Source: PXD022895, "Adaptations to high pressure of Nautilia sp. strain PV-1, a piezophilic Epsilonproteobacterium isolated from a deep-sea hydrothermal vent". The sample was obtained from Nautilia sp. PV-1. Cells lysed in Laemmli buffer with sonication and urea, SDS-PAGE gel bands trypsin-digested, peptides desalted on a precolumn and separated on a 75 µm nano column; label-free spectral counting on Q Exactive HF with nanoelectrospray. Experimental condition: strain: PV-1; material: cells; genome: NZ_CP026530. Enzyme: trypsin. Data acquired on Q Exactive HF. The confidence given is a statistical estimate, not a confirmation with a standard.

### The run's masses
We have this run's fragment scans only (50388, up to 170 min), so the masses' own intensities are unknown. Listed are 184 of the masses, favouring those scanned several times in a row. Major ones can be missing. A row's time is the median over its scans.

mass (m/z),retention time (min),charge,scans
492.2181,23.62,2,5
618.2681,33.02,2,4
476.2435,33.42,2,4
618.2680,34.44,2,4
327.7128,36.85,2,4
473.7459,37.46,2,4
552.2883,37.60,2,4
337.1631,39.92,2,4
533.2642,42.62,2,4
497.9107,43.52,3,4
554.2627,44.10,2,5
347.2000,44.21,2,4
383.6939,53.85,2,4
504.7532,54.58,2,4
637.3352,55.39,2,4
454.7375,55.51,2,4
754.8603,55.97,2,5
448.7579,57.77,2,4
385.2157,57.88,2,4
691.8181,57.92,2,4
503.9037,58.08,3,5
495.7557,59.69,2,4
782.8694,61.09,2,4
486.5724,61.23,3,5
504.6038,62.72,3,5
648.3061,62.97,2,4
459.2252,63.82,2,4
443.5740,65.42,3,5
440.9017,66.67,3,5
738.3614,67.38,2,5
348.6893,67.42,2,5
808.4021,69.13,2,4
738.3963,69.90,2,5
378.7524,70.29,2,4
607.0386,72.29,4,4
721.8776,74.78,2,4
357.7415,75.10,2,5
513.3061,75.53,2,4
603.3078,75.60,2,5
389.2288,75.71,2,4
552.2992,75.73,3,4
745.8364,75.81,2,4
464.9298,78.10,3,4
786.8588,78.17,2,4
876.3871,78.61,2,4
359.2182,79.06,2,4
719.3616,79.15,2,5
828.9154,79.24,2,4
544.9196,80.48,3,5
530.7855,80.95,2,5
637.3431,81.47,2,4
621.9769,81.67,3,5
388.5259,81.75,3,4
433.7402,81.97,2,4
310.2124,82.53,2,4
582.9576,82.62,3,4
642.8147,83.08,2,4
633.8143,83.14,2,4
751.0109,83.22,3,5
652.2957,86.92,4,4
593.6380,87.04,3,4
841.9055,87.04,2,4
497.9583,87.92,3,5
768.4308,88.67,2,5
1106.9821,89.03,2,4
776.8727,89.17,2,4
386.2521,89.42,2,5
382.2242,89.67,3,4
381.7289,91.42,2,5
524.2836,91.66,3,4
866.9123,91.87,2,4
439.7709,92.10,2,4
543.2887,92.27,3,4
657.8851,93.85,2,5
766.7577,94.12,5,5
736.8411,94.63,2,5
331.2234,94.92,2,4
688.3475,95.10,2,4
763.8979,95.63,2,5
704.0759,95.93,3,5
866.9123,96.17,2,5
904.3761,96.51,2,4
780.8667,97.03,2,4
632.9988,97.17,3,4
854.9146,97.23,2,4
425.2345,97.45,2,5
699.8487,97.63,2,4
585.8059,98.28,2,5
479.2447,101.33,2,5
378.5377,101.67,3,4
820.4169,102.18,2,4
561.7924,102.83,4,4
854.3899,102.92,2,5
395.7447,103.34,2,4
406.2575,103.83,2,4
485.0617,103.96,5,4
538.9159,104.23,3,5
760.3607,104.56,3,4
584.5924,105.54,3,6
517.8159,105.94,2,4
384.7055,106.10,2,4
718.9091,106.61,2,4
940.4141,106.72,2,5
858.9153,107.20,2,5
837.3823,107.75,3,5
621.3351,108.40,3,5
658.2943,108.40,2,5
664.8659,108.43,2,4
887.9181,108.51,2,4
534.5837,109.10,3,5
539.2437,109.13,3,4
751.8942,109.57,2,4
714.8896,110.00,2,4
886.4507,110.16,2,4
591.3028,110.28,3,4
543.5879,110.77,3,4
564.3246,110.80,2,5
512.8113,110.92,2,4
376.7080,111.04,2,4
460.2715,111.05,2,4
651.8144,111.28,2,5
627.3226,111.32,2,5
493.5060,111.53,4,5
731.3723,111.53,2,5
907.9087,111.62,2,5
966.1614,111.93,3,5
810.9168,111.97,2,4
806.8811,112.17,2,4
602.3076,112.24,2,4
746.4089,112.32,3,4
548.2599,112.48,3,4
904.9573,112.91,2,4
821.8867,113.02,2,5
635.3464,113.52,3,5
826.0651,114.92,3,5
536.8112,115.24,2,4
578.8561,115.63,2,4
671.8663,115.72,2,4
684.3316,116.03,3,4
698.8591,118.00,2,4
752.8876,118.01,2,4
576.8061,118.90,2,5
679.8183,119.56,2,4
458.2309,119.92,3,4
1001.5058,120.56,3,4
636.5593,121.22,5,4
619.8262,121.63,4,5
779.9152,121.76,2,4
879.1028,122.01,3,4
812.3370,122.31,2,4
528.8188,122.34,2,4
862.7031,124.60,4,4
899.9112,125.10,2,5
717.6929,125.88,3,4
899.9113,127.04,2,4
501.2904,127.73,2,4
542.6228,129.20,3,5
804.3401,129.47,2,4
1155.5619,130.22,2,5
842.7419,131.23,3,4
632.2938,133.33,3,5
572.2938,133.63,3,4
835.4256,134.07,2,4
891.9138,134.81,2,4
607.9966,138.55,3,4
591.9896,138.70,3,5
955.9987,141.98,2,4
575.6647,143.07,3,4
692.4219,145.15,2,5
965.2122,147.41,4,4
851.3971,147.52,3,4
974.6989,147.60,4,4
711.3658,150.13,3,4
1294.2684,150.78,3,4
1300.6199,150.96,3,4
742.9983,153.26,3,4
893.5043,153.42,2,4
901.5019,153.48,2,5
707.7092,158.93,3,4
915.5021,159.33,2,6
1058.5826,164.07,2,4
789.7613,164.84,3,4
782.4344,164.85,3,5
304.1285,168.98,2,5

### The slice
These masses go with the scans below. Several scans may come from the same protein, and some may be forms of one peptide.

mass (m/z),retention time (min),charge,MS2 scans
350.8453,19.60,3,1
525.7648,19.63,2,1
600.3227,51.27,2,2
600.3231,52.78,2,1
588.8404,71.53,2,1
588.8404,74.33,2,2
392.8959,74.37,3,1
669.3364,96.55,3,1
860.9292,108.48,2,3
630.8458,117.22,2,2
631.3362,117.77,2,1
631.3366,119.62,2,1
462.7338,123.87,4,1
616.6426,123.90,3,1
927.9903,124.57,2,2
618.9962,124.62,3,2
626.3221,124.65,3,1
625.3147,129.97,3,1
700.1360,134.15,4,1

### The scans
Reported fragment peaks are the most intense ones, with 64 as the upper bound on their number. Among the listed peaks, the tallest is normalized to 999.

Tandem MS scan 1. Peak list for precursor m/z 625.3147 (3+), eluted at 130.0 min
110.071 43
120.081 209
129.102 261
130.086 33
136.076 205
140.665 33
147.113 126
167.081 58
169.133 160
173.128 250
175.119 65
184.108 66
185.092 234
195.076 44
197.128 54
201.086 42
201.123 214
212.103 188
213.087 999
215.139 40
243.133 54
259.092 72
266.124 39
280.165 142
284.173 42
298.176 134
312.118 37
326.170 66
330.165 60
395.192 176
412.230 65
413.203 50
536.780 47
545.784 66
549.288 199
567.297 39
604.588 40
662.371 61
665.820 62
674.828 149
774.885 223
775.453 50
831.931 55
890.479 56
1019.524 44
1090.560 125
Top hit: [+26.0157]-EGISLEEAEDILHQHK
How sure: 85%
Runners-up: n/a
Labelled peaks: 110.071 is Imm-H | 129.102 is y1-H2O | 130.086 is y1-NH3 | 147.113 is y1 | 173.128 is IS-CO internal | 185.092 is a2 | 195.076 is b2-H2O | 201.086 is EA internal | 201.123 is IS internal | 213.087 is b2 | 215.139 is LE-CO internal | 243.133 is LE internal | 259.092 is EE internal | 266.124 is HQ internal | 284.173 is y2 | 298.176 is a3 | 326.170 is b3 | 330.165 is SLE internal | 395.192 is b4-H2O | 412.230 is y3 | 413.203 is b4 | 536.780 is y9-H2O 2+ | 545.784 is y9 2+ | 549.288 is y4 | 662.371 is y5 | 665.820 is y11-H2O 2+ | 674.828 is y11 2+ | 774.885 is y13 2+ | 775.453 is y6 | 890.479 is y7 | 1019.524 is y8 | 1090.560 is y9

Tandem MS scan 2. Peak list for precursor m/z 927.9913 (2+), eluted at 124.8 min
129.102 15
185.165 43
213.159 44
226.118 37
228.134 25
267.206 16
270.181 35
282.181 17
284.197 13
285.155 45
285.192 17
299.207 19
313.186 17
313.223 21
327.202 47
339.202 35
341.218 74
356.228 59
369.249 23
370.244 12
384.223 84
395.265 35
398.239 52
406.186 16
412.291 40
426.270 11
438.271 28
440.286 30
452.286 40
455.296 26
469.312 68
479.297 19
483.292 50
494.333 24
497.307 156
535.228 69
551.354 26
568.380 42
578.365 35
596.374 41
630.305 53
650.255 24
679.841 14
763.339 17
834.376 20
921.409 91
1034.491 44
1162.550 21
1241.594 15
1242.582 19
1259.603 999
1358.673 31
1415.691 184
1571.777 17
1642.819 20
Top hit: IVAGVGVPQISAIDEC[+57.0215]AR
How sure: 99%
Runners-up: n/a
Labelled peaks: 185.165 is a2 | 213.159 is b2 | 226.118 is PQ internal | 228.134 is VAG internal | 284.197 is b3 | 285.155 is AGVG internal | 313.186 is GVGV internal | 313.223 is a4 | 327.202 is VAGV internal | 339.202 is PQI internal | 341.218 is b4 | 406.186 is y3 | 412.291 is a5 | 438.271 is VPQI internal | 440.286 is b5 | 469.312 is a6 | 479.297 is b6-H2O | 497.307 is b6 | 535.228 is y4 | 568.380 is a7 | 578.365 is b7-H2O | 596.374 is b7 | 630.305 is y11 2+ | 650.255 is y5 | 679.841 is y12 2+ | 763.339 is y6 | 834.376 is y7 | 921.409 is y8 | 1034.491 is y9 | 1162.550 is y10 | 1241.594 is y11-H2O | 1242.582 is y11-NH3 | 1259.603 is y11 | 1358.673 is y12 | 1415.691 is y13 | 1571.777 is y15 | 1642.819 is y16

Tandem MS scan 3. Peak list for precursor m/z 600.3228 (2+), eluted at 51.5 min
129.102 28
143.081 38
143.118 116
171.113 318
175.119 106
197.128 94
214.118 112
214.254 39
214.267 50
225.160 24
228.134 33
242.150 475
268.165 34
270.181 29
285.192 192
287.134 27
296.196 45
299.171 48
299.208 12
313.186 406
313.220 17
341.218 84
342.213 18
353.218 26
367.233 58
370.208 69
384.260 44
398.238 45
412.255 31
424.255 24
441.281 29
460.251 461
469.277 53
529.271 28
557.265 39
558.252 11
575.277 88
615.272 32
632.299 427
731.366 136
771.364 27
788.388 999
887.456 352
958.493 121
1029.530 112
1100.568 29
Top hit: VAAAVGVGN[+0.9840]GVER
How sure: 99%
Runners-up: n/a
Labelled peaks: 143.081 is AA internal | 143.118 is a2 | 171.113 is b2 | 175.119 is y1 | 214.118 is AAA internal | 228.134 is AVG internal | 242.150 is b3 | 285.192 is a4 | 287.134 is y2-NH3 | 299.171 is AAVG internal | 313.186 is b4 | 384.260 is a5 | 412.255 is b5 | 441.281 is a6 | 460.251 is y4 | 469.277 is b6 | 557.265 is y5-H2O | 558.252 is y5-NH3 | 575.277 is y5 | 615.272 is y6-NH3 | 632.299 is y6 | 731.366 is y7 | 771.364 is y8-NH3 | 788.388 is y8 | 887.456 is y9 | 958.493 is y10 | 1029.530 is y11 | 1100.568 is y12

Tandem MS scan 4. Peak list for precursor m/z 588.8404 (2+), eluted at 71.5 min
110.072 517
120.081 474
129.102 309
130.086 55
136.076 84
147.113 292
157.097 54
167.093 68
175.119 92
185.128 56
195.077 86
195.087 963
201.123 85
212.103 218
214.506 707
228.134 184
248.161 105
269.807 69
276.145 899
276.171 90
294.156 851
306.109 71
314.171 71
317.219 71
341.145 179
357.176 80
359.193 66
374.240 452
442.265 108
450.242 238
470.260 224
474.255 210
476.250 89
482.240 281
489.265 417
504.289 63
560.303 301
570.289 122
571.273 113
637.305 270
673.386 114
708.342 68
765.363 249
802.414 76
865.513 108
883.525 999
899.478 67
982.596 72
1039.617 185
Top hit: HGVPIIADGGIK
How sure: 99%
Runners-up: n/a
Labelled peaks: 110.072 is Imm-H | 129.102 is y1-H2O | 130.086 is y1-NH3 | 147.113 is y1 | 157.097 is GV internal | 167.093 is a2 | 185.128 is IA internal | 195.087 is b2 | 228.134 is GGI internal | 276.145 is b3-H2O | 294.156 is b3 | 317.219 is y3 | 357.176 is IADG internal | 374.240 is y4 | 442.265 is y9 2+ | 450.242 is b10-H2O 2+ | 489.265 is y5 | 504.289 is b5 | 560.303 is y6 | 673.386 is y7 | 865.513 is y9-H2O | 883.525 is y9 | 899.478 is b10-H2O | 982.596 is y10 | 1039.617 is y11

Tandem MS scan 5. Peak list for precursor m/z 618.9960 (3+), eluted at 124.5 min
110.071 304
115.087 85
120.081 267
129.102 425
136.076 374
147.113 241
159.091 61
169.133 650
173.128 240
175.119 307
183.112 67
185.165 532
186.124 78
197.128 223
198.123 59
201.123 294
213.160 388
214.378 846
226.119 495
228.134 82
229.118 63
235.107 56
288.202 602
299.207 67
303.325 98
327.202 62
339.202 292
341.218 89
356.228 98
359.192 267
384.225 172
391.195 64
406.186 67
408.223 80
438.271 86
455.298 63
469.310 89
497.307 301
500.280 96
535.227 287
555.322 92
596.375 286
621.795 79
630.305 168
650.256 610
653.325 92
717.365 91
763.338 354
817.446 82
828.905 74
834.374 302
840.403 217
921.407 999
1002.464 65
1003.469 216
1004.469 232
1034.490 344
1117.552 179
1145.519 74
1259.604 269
The same neutral mass as scan 2, in a different charge state and at about the same time. Shared peaks include that scan's y4, y5, y6, y7, y8, y9, y11 and y11 2+.
Top hit: IVAGVGVPQISAIDEC[+57.0215]AR
How sure: 99%
Runners-up: n/a
Labelled peaks: 175.119 is y1 | 185.165 is a2 | 213.160 is b2 | 228.134 is VAG internal | 327.202 is VAGV internal | 339.202 is PQI internal | 341.218 is b4 | 406.186 is y3 | 438.271 is VPQI internal | 469.310 is a6 | 497.307 is b6 | 535.227 is y4 | 596.375 is b7 | 621.795 is y11-NH3 2+ | 630.305 is y11 2+ | 650.256 is y5 | 763.338 is y6 | 834.374 is y7 | 921.407 is y8 | 1034.490 is y9 | 1145.519 is y10-NH3 | 1259.604 is y11

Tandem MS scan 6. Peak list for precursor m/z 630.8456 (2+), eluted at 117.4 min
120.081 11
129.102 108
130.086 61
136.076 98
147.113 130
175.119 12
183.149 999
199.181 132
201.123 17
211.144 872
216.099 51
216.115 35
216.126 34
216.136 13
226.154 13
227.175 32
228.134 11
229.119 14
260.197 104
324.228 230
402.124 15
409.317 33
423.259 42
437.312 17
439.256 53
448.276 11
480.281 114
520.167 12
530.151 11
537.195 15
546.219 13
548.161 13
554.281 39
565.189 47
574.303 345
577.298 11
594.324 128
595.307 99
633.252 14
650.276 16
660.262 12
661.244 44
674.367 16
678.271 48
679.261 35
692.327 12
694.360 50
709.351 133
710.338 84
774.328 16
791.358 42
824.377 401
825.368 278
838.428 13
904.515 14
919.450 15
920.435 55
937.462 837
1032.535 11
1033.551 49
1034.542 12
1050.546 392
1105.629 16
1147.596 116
Top hit: LPIIDDNGYLK
How sure: 99%
Runners-up: n/a
Labelled peaks: 129.102 is y1-H2O | 130.086 is y1-NH3 | 136.076 is Imm-Y | 147.113 is y1 | 183.149 is a2 | 199.181 is II-CO internal | 201.123 is ID-CO internal | 211.144 is b2 | 227.175 is II internal | 229.119 is ID internal | 260.197 is y2 | 324.228 is b3 | 402.124 is DDNG internal | 409.317 is a4 | 423.259 is y3 | 437.312 is b4 | 439.256 is PIID internal | 480.281 is y4 | 554.281 is PIIDD internal | 574.303 is y10 2+ | 577.298 is y5-NH3 | 594.324 is y5 | 692.327 is y6-NH3 | 709.351 is y6 | 824.377 is y7 | 838.428 is b8 | 919.450 is y8-H2O | 920.435 is y8-NH3 | 937.462 is y8 | 1032.535 is y9-H2O | 1050.546 is y9 | 1147.596 is y10

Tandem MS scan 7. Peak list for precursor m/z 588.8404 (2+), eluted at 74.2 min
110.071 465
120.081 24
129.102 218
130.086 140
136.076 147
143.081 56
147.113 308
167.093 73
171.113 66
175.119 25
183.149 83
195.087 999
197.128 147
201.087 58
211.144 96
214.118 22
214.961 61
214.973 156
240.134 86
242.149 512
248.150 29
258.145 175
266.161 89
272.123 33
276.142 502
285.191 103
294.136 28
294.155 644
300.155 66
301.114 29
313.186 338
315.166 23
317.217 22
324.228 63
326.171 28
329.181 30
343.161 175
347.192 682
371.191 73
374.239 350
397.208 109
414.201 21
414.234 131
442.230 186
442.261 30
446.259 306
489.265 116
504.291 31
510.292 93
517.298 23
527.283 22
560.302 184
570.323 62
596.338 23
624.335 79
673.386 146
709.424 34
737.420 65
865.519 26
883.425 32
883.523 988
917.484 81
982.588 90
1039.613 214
The same precursor as scan 4, but 3 min later. The peaks in common include scan 4's y4, y5, y6, y7, y9, y9 2+, y10 and y11.
Top hit: HGVPIIADGGIK
How sure: 99%
Runners-up: n/a
Labelled peaks: 110.071 is Imm-H | 129.102 is y1-H2O | 130.086 is y1-NH3 | 147.113 is y1 | 167.093 is a2 | 171.113 is GI internal | 183.149 is PI-CO internal | 195.087 is b2 | 197.128 is VP internal | 211.144 is PI internal | 266.161 is a3 | 276.142 is b3-H2O | 294.155 is b3 | 300.155 is IAD internal | 301.114 is ADGG internal | 317.217 is y3 | 324.228 is PII internal | 343.161 is DGGI internal | 374.239 is y4 | 442.261 is y9 2+ | 489.265 is y5 | 504.291 is b5 | 510.292 is PIIAD internal | 560.302 is y6 | 673.386 is y7 | 865.519 is y9-H2O | 883.523 is y9 | 917.484 is b10 | 982.588 is y10 | 1039.613 is y11

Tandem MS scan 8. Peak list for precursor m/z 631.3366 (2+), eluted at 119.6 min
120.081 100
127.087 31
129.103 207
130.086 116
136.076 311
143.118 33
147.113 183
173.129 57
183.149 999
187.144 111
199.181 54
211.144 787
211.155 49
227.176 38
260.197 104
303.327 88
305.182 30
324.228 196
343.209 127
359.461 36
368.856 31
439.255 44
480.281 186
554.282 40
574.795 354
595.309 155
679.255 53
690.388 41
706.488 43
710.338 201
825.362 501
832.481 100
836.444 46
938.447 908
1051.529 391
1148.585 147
Relative to scan 6, this peptide measures about 0.98 Da heavier. Shared peaks include that scan's b2, b3, y1, y2 and y4. Moved by the same mass: that scan's y5 to 595.309, y6 to 710.338, y7 to 825.362, y8 to 938.447, y9 to 1051.529.
Top hit: LPIIDDN[+0.9840]GYLK
How sure: 99%
Runners-up: n/a
Labelled peaks: 129.103 is y1-H2O | 130.086 is y1-NH3 | 136.076 is Imm-Y | 147.113 is y1 | 183.149 is a2 | 199.181 is II-CO internal | 211.144 is b2 | 227.176 is II internal | 260.197 is y2 | 324.228 is b3 | 439.255 is PIID internal | 480.281 is y4 | 554.282 is PIIDD internal | 574.795 is y10 2+ | 595.309 is y5 | 710.338 is y6 | 825.362 is y7 | 938.447 is y8 | 1051.529 is y9 | 1148.585 is y10

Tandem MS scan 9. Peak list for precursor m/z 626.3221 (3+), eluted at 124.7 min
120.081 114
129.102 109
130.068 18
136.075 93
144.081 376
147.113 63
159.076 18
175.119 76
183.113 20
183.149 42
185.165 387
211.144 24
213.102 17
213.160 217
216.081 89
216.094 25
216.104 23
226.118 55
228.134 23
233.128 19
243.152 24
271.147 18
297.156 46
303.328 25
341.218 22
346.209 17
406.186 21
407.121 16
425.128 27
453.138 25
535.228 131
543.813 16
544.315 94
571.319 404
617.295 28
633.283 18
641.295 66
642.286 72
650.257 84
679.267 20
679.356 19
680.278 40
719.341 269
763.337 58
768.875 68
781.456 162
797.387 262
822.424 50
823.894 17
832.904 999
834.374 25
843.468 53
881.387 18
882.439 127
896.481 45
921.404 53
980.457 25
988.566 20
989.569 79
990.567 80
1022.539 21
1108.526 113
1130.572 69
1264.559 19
Top hit: unidentified

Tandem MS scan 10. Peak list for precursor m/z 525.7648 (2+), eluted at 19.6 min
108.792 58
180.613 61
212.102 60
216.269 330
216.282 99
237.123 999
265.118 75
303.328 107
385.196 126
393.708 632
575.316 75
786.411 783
Top hit: TYPNANKDK
How sure: 90%
Runners-up: n/a
Labelled peaks: 212.102 is PN internal | 237.123 is a2 | 265.118 is b2 | 385.196 is y7-NH3 2+ | 393.708 is y7 2+ | 575.316 is y5 | 786.411 is y7

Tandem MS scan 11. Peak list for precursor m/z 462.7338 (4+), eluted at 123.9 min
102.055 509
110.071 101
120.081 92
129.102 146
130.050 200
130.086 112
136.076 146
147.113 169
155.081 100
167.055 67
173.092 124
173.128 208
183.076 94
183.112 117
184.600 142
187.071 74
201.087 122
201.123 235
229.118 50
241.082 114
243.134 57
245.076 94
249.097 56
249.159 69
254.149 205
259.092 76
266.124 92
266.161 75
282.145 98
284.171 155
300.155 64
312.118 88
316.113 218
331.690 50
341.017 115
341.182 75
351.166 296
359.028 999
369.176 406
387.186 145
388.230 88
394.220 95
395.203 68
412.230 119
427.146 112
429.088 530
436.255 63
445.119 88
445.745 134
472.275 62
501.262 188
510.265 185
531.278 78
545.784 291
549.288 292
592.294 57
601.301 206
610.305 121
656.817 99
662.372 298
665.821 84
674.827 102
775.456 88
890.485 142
Relative to scan 1, the neutral mass is about 26.02 Da lighter. Recurring here: that scan's y2, y3, y4, y5, y6, y7, y9 2+ and y11 2+. Shifted by that mass: that scan's b2 to 187.071, b3 to 300.155, b4 to 387.186.
Top hit: EGISLEEAEDILHQHK
How sure: 99%
Runners-up: n/a
Labelled peaks: 102.055 is a1 | 110.071 is Imm-H | 129.102 is y1-H2O | 130.086 is y1-NH3 | 147.113 is y1 | 173.092 is EA-CO internal | 173.128 is IS-CO internal | 183.076 is EA-H2O internal | 183.112 is IS-H2O internal | 187.071 is b2 | 201.087 is EA internal | 201.123 is IS internal | 229.118 is DI internal | 241.082 is EE-H2O internal | 243.134 is LE internal | 245.076 is ED internal | 259.092 is EE internal | 266.124 is HQ internal | 266.161 is y2-H2O | 282.145 is b3-H2O | 284.171 is y2 | 300.155 is b3 | 316.113 is AED internal | 331.690 is y5 2+ | 369.176 is b4-H2O | 387.186 is b4 | 388.230 is y6 2+ | 394.220 is y3-H2O | 395.203 is y3-NH3 | 412.230 is y3 | 445.745 is y7 2+ | 501.262 is y8-H2O 2+ | 510.265 is y8 2+ | 531.278 is y4-H2O | 545.784 is y9 2+ | 549.288 is y4 | 601.301 is y10-H2O 2+ | 610.305 is y10 2+ | 662.372 is y5 | 665.821 is y11-H2O 2+ | 674.827 is y11 2+ | 775.456 is y6 | 890.485 is y7

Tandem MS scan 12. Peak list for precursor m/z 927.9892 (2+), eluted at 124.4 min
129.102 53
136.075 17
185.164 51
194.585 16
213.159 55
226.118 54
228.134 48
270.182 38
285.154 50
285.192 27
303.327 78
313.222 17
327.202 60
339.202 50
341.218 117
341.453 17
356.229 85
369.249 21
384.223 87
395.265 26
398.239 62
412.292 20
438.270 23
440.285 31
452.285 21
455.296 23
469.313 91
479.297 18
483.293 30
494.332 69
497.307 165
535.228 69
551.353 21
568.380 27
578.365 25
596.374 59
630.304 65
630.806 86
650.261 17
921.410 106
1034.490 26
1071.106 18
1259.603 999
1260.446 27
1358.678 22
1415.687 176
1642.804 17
Same neutral mass as scan 5, in a different charge state and at about the same time. The peaks in common include scan 5's b6, b7, y4, y5, y8, y9, y11 and y11 2+.
Top hit: IVAGVGVPQISAIDEC[+57.0215]AR
How sure: 99%
Runners-up: n/a
Labelled peaks: 185.164 is a2 | 213.159 is b2 | 226.118 is PQ internal | 228.134 is VAG internal | 285.154 is AGVG internal | 313.222 is a4 | 327.202 is VAGV internal | 339.202 is PQI internal | 341.218 is b4 | 412.292 is a5 | 438.270 is VPQI internal | 440.285 is b5 | 469.313 is a6 | 479.297 is b6-H2O | 497.307 is b6 | 535.228 is y4 | 568.380 is a7 | 578.365 is b7-H2O | 596.374 is b7 | 630.304 is y11 2+ | 630.806 is y11 2+ isotope | 650.261 is y5 | 921.410 is y8 | 1034.490 is y9 | 1259.603 is y11 | 1358.678 is y12 | 1415.687 is y13 | 1642.804 is y16

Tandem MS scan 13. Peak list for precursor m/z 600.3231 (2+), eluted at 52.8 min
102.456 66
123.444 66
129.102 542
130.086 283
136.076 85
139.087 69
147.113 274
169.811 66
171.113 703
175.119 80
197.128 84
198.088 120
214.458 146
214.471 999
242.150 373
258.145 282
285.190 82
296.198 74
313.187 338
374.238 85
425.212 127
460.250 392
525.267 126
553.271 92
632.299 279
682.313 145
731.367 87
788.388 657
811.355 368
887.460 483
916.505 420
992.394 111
Same precursor as scan 3. The peaks in common include scan 3's b3, b4, y1, y4, y6, y7, y8 and y9.
Top hit: VAAAVGVGN[+0.9840]GVER
How sure: 98%
Runners-up: n/a
Labelled peaks: 171.113 is b2 | 175.119 is y1 | 242.150 is b3 | 285.190 is a4 | 313.187 is b4 | 460.250 is y4 | 632.299 is y6 | 731.367 is y7 | 788.388 is y8 | 887.460 is y9

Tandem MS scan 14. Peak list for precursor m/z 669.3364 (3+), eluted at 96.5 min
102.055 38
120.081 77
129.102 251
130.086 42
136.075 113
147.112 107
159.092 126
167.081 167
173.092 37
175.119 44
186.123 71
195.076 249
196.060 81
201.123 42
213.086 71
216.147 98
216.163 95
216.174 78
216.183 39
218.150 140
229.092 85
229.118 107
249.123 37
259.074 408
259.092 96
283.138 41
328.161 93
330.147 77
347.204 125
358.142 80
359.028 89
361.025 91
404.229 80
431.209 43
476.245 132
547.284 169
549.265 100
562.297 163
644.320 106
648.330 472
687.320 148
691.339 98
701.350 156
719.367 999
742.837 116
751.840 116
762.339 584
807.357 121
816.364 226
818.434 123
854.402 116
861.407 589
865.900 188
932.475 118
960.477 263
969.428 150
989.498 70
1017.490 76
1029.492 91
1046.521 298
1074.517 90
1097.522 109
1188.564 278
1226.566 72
Top hit: ERFDVDVVGGNVATAEATR
How sure: 99%
Runners-up: n/a
Labelled peaks: 102.055 is a1 | 120.081 is Imm-F | 173.092 is AT internal | 175.119 is y1 | 229.092 is GGN internal | 328.161 is VGGN internal | 347.204 is y3 | 431.209 is b7 2+ | 476.245 is y4 | 547.284 is y5 | 644.320 is b12 2+ | 648.330 is y6 | 701.350 is y7-H2O | 719.367 is y7 | 762.339 is b6 | 818.434 is y8 | 861.407 is b7 | 932.475 is y9 | 960.477 is b8 | 989.498 is y10 | 1017.490 is b9 | 1029.492 is y11-NH3 | 1046.521 is y11 | 1074.517 is b10 | 1188.564 is b11

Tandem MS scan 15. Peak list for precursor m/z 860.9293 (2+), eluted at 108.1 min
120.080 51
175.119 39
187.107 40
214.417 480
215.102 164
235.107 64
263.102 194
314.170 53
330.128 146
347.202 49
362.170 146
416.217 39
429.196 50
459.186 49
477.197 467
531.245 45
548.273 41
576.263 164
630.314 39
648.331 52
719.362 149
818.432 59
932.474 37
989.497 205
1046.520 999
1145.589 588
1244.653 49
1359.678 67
Relative to scan 14, the neutral mass is about 285.14 Da lighter. The peaks in common include scan 14's y1, y3, y6, y7, y8, y9, y10 and y11. Shifted by that mass: that scan's b6 to 477.197 (b4 here), b7 to 576.263 (b5 here).
Top hit: FDVDVVGGNVATAEATR
How sure: 99%
Runners-up: n/a
Labelled peaks: 120.080 is Imm-F | 175.119 is y1 | 187.107 is DV-CO internal | 215.102 is DV internal | 235.107 is a2 | 263.102 is b2 | 314.170 is VDV internal | 330.128 is DVD internal | 347.202 is y3 | 362.170 is b3 | 429.196 is DVDV internal | 459.186 is b4-H2O | 477.197 is b4 | 548.273 is a5 | 576.263 is b5 | 630.314 is y6-H2O | 648.331 is y6 | 719.362 is y7 | 818.432 is y8 | 932.474 is y9 | 989.497 is y10 | 1046.520 is y11 | 1145.589 is y12 | 1244.653 is y13 | 1359.678 is y14

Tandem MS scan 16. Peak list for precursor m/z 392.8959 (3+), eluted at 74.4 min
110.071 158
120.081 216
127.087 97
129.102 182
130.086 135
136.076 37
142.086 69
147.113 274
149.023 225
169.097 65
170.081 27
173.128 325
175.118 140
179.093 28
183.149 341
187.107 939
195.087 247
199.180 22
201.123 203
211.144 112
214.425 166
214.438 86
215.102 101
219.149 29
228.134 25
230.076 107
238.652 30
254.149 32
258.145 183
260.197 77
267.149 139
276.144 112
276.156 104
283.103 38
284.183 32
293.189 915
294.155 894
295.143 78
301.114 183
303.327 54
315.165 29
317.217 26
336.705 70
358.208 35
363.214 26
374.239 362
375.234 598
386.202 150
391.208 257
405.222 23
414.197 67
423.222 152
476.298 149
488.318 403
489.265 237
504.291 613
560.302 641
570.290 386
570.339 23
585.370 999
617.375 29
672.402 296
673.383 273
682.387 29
The same neutral mass as scan 4, in a different charge state, but 3 min later. The peaks in common include scan 4's b3, b5, y1, y3, y4, y5, y6 and y7.
Top hit: HGVPIIADGGIK
How sure: 99%
Runners-up: n/a
Labelled peaks: 110.071 is Imm-H | 129.102 is y1-H2O | 130.086 is y1-NH3 | 147.113 is y1 | 195.087 is b2 | 228.134 is GGI internal | 230.076 is DGG internal | 254.149 is GVP internal | 260.197 is y2 | 276.144 is b3-H2O | 294.155 is b3 | 301.114 is ADGG internal | 317.217 is y3 | 363.214 is a4 | 374.239 is y4 | 391.208 is b4 | 476.298 is a5 | 489.265 is y5 | 504.291 is b5 | 560.302 is y6 | 617.375 is b6 | 673.383 is y7

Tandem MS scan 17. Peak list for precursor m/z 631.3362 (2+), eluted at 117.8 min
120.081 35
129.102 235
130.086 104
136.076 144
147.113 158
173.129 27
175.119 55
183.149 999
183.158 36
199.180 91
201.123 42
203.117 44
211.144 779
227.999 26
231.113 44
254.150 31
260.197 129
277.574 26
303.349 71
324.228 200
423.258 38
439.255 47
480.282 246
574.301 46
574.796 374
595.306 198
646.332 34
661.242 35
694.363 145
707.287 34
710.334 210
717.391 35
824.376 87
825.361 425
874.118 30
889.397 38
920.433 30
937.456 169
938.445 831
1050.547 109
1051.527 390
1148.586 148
The same precursor as scan 8, but 2 min earlier. The peaks in common include that scan's y4, y5, y6, y7, y8, y9, y10 and y10 2+.
Top hit: LPIIDDN[+0.9840]GYLK
How sure: 99%
Runners-up: n/a
Labelled peaks: 129.102 is y1-H2O | 130.086 is y1-NH3 | 136.076 is Imm-Y | 147.113 is y1 | 183.149 is a2 | 211.144 is b2 | 260.197 is y2 | 324.228 is b3 | 423.258 is y3 | 439.255 is PIID internal | 480.282 is y4 | 574.796 is y10 2+ | 595.306 is y5 | 710.334 is y6 | 825.361 is y7 | 920.433 is y8-H2O | 938.445 is y8 | 1051.527 is y9 | 1148.586 is y10

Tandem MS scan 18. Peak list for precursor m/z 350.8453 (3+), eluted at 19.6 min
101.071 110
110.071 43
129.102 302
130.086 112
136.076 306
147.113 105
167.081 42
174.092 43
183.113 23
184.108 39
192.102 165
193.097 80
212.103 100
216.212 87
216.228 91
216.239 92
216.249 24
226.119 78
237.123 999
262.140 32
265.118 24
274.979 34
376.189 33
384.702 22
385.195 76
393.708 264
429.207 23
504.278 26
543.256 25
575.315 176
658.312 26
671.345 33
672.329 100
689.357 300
The same neutral mass as scan 10, at another charge and at about the same time. The peaks in common include scan 10's b2, y5 and y7 2+.
Top hit: TYPNANKDK
How sure: 99%
Runners-up: n/a
Labelled peaks: 129.102 is y1-H2O | 130.086 is y1-NH3 | 136.076 is Imm-Y | 147.113 is y1 | 184.108 is PN-CO internal | 212.103 is PN internal | 237.123 is a2 | 262.140 is y2 | 265.118 is b2 | 384.702 is y7-H2O 2+ | 385.195 is y7-NH3 2+ | 393.708 is y7 2+ | 429.207 is ANKD internal | 504.278 is y4 | 575.315 is y5 | 671.345 is y6-H2O | 672.329 is y6-NH3 | 689.357 is y6

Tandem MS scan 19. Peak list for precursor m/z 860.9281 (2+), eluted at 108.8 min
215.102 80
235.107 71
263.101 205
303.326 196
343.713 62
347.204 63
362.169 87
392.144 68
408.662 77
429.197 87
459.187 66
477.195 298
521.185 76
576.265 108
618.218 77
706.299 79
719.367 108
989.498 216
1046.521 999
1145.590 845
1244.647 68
The same precursor as scan 15. Shared peaks include that scan's b4, b5, y3, y7, y10, y11, y12 and y13.
Top hit: FDVDVVGGNVATAEATR
How sure: 99%
Runners-up: n/a
Labelled peaks: 215.102 is DV internal | 235.107 is a2 | 263.101 is b2 | 347.204 is y3 | 362.169 is b3 | 429.197 is DVDV internal | 459.187 is b4-H2O | 477.195 is b4 | 576.265 is b5 | 719.367 is y7 | 989.498 is y10 | 1046.521 is y11 | 1145.590 is y12 | 1244.647 is y13

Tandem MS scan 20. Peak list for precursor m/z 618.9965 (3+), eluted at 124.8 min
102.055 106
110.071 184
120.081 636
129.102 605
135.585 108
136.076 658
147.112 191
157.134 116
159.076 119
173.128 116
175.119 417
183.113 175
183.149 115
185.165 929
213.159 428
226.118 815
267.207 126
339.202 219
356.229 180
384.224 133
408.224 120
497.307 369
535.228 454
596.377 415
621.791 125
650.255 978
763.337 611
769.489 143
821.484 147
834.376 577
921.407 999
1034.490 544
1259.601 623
The same neutral mass as scan 2, in a different charge state and at about the same time. Shared peaks include scan 2's b7, y4, y5, y6, y7, y8, y9 and y11.
Top hit: IVAGVGVPQISAIDEC[+57.0215]AR
How sure: 99%
Runners-up: n/a
Labelled peaks: 102.055 is Imm-E | 159.076 is SA internal | 175.119 is y1 | 185.165 is a2 | 213.159 is b2 | 226.118 is PQ internal | 339.202 is PQI internal | 497.307 is b6 | 535.228 is y4 | 596.377 is b7 | 621.791 is y11-NH3 2+ | 650.255 is y5 | 763.337 is y6 | 821.484 is b9 | 834.376 is y7 | 921.407 is y8 | 1034.490 is y9 | 1259.601 is y11

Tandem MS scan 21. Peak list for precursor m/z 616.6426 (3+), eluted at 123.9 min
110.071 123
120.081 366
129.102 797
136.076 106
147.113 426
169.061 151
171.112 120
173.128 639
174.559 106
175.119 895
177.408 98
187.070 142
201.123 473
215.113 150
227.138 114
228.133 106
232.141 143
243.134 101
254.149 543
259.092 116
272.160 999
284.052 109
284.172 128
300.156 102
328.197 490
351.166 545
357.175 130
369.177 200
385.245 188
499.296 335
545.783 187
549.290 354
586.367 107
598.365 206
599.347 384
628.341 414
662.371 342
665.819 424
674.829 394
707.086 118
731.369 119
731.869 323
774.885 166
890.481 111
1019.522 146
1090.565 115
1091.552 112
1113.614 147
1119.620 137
The same neutral mass as scan 11, in a different charge state and at about the same time. Recurring here: scan 11's b3, y1, y2, y4, y5, y7, y9 2+ and y11 2+.
Top hit: EGISLEEAEDILHQHK
How sure: 99%
Runners-up: n/a
Labelled peaks: 110.071 is Imm-H | 129.102 is y1-H2O | 147.113 is y1 | 169.061 is b2-H2O | 187.070 is b2 | 272.160 is a3 | 284.172 is y2 | 300.156 is b3 | 369.177 is b4-H2O | 545.783 is y9 2+ | 549.290 is y4 | 662.371 is y5 | 665.819 is y11-H2O 2+ | 674.829 is y11 2+ | 731.369 is y12 2+ | 774.885 is y13 2+ | 890.481 is y7 | 1019.522 is y8 | 1090.565 is y9

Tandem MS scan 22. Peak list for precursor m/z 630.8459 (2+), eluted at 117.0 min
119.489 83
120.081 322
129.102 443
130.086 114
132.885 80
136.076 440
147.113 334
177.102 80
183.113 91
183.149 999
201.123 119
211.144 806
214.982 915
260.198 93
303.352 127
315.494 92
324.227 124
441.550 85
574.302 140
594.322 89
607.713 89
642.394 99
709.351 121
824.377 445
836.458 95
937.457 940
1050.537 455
The same precursor as scan 6 and at about the same time. Shared peaks include that scan's y1, y2, y5, y6, y7, y8, y9 and y10 2+.
Top hit: LPIIDDNGYLK
How sure: 99%
Runners-up: n/a
Labelled peaks: 129.102 is y1-H2O | 130.086 is y1-NH3 | 136.076 is Imm-Y | 147.113 is y1 | 183.149 is a2 | 211.144 is b2 | 260.198 is y2 | 324.227 is b3 | 574.302 is y10 2+ | 594.322 is y5 | 709.351 is y6 | 824.377 is y7 | 937.457 is y8 | 1050.537 is y9

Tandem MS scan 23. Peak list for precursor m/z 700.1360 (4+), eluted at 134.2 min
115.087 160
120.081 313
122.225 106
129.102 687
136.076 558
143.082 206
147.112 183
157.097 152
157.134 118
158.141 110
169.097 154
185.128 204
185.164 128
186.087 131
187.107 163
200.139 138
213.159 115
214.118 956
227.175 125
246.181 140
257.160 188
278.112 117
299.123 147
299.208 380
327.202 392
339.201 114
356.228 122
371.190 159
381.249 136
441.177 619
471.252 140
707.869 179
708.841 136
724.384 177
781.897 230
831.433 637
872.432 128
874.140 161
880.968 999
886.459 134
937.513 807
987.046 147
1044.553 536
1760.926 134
Top hit: AAALVGAGVDVIVVDSAHGHSQGILDVVK
How sure: 90%
Runners-up: n/a
Labelled peaks: 115.087 is a2 | 129.102 is y1-H2O | 143.082 is b2 | 147.112 is y1 | 157.097 is VG internal | 157.134 is AL-CO internal | 185.128 is AL internal | 185.164 is LV-CO internal | 186.087 is QG internal | 213.159 is LV internal | 214.118 is b3 | 227.175 is IL internal | 246.181 is y2 | 299.208 is a4 | 327.202 is b4 | 371.190 is GVDV internal | 724.384 is y14 2+ | 781.897 is y15 2+ | 831.433 is y16 2+ | 880.968 is y17 2+ | 937.513 is y18 2+ | 987.046 is y19 2+ | 1044.553 is y20 2+ | 1760.926 is y17

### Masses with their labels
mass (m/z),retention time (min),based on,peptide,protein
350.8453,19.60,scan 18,TYPNANKDK,guaB
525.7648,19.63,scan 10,TYPNANKDK,guaB
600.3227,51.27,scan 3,VAAAVGVGN[+0.9840]GVER,guaB
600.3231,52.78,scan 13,VAAAVGVGN[+0.9840]GVER,guaB
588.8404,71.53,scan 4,HGVPIIADGGIK,guaB
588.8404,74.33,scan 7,HGVPIIADGGIK,guaB
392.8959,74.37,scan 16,HGVPIIADGGIK,guaB
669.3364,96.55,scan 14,ERFDVDVVGGNVATAEATR,guaB
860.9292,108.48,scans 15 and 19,FDVDVVGGNVATAEATR,guaB
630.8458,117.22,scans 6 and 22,LPIIDDNGYLK,guaB
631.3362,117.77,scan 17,LPIIDDN[+0.9840]GYLK,guaB
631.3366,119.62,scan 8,LPIIDDN[+0.9840]GYLK,guaB
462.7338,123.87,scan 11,EGISLEEAEDILHQHK,guaB
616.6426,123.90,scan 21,EGISLEEAEDILHQHK,guaB
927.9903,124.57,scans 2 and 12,IVAGVGVPQISAIDEC[+57.0215]AR,guaB
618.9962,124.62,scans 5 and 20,IVAGVGVPQISAIDEC[+57.0215]AR,guaB
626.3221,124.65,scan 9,not assigned,-
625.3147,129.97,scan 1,[+26.0157]-EGISLEEAEDILHQHK,guaB
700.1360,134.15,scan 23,AAALVGAGVDVIVVDSAHGHSQGILDVVK,guaB

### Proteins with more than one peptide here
- Scans 1, 2, 3, 4, 5, 6, 7, 8, 10, 11, 12, 13, 14, 15, 16, 17, 18, 19, 20, 21, 22 and 23: 9 peptides of Inosine-5'-monophosphate dehydrogenase (guaB, B9L902, Nautilia profundicola). These scans cover residues 162-177, 181-191, 204-212, 218-259, 263-281, 305-322 and 327-338 of its 482 residues.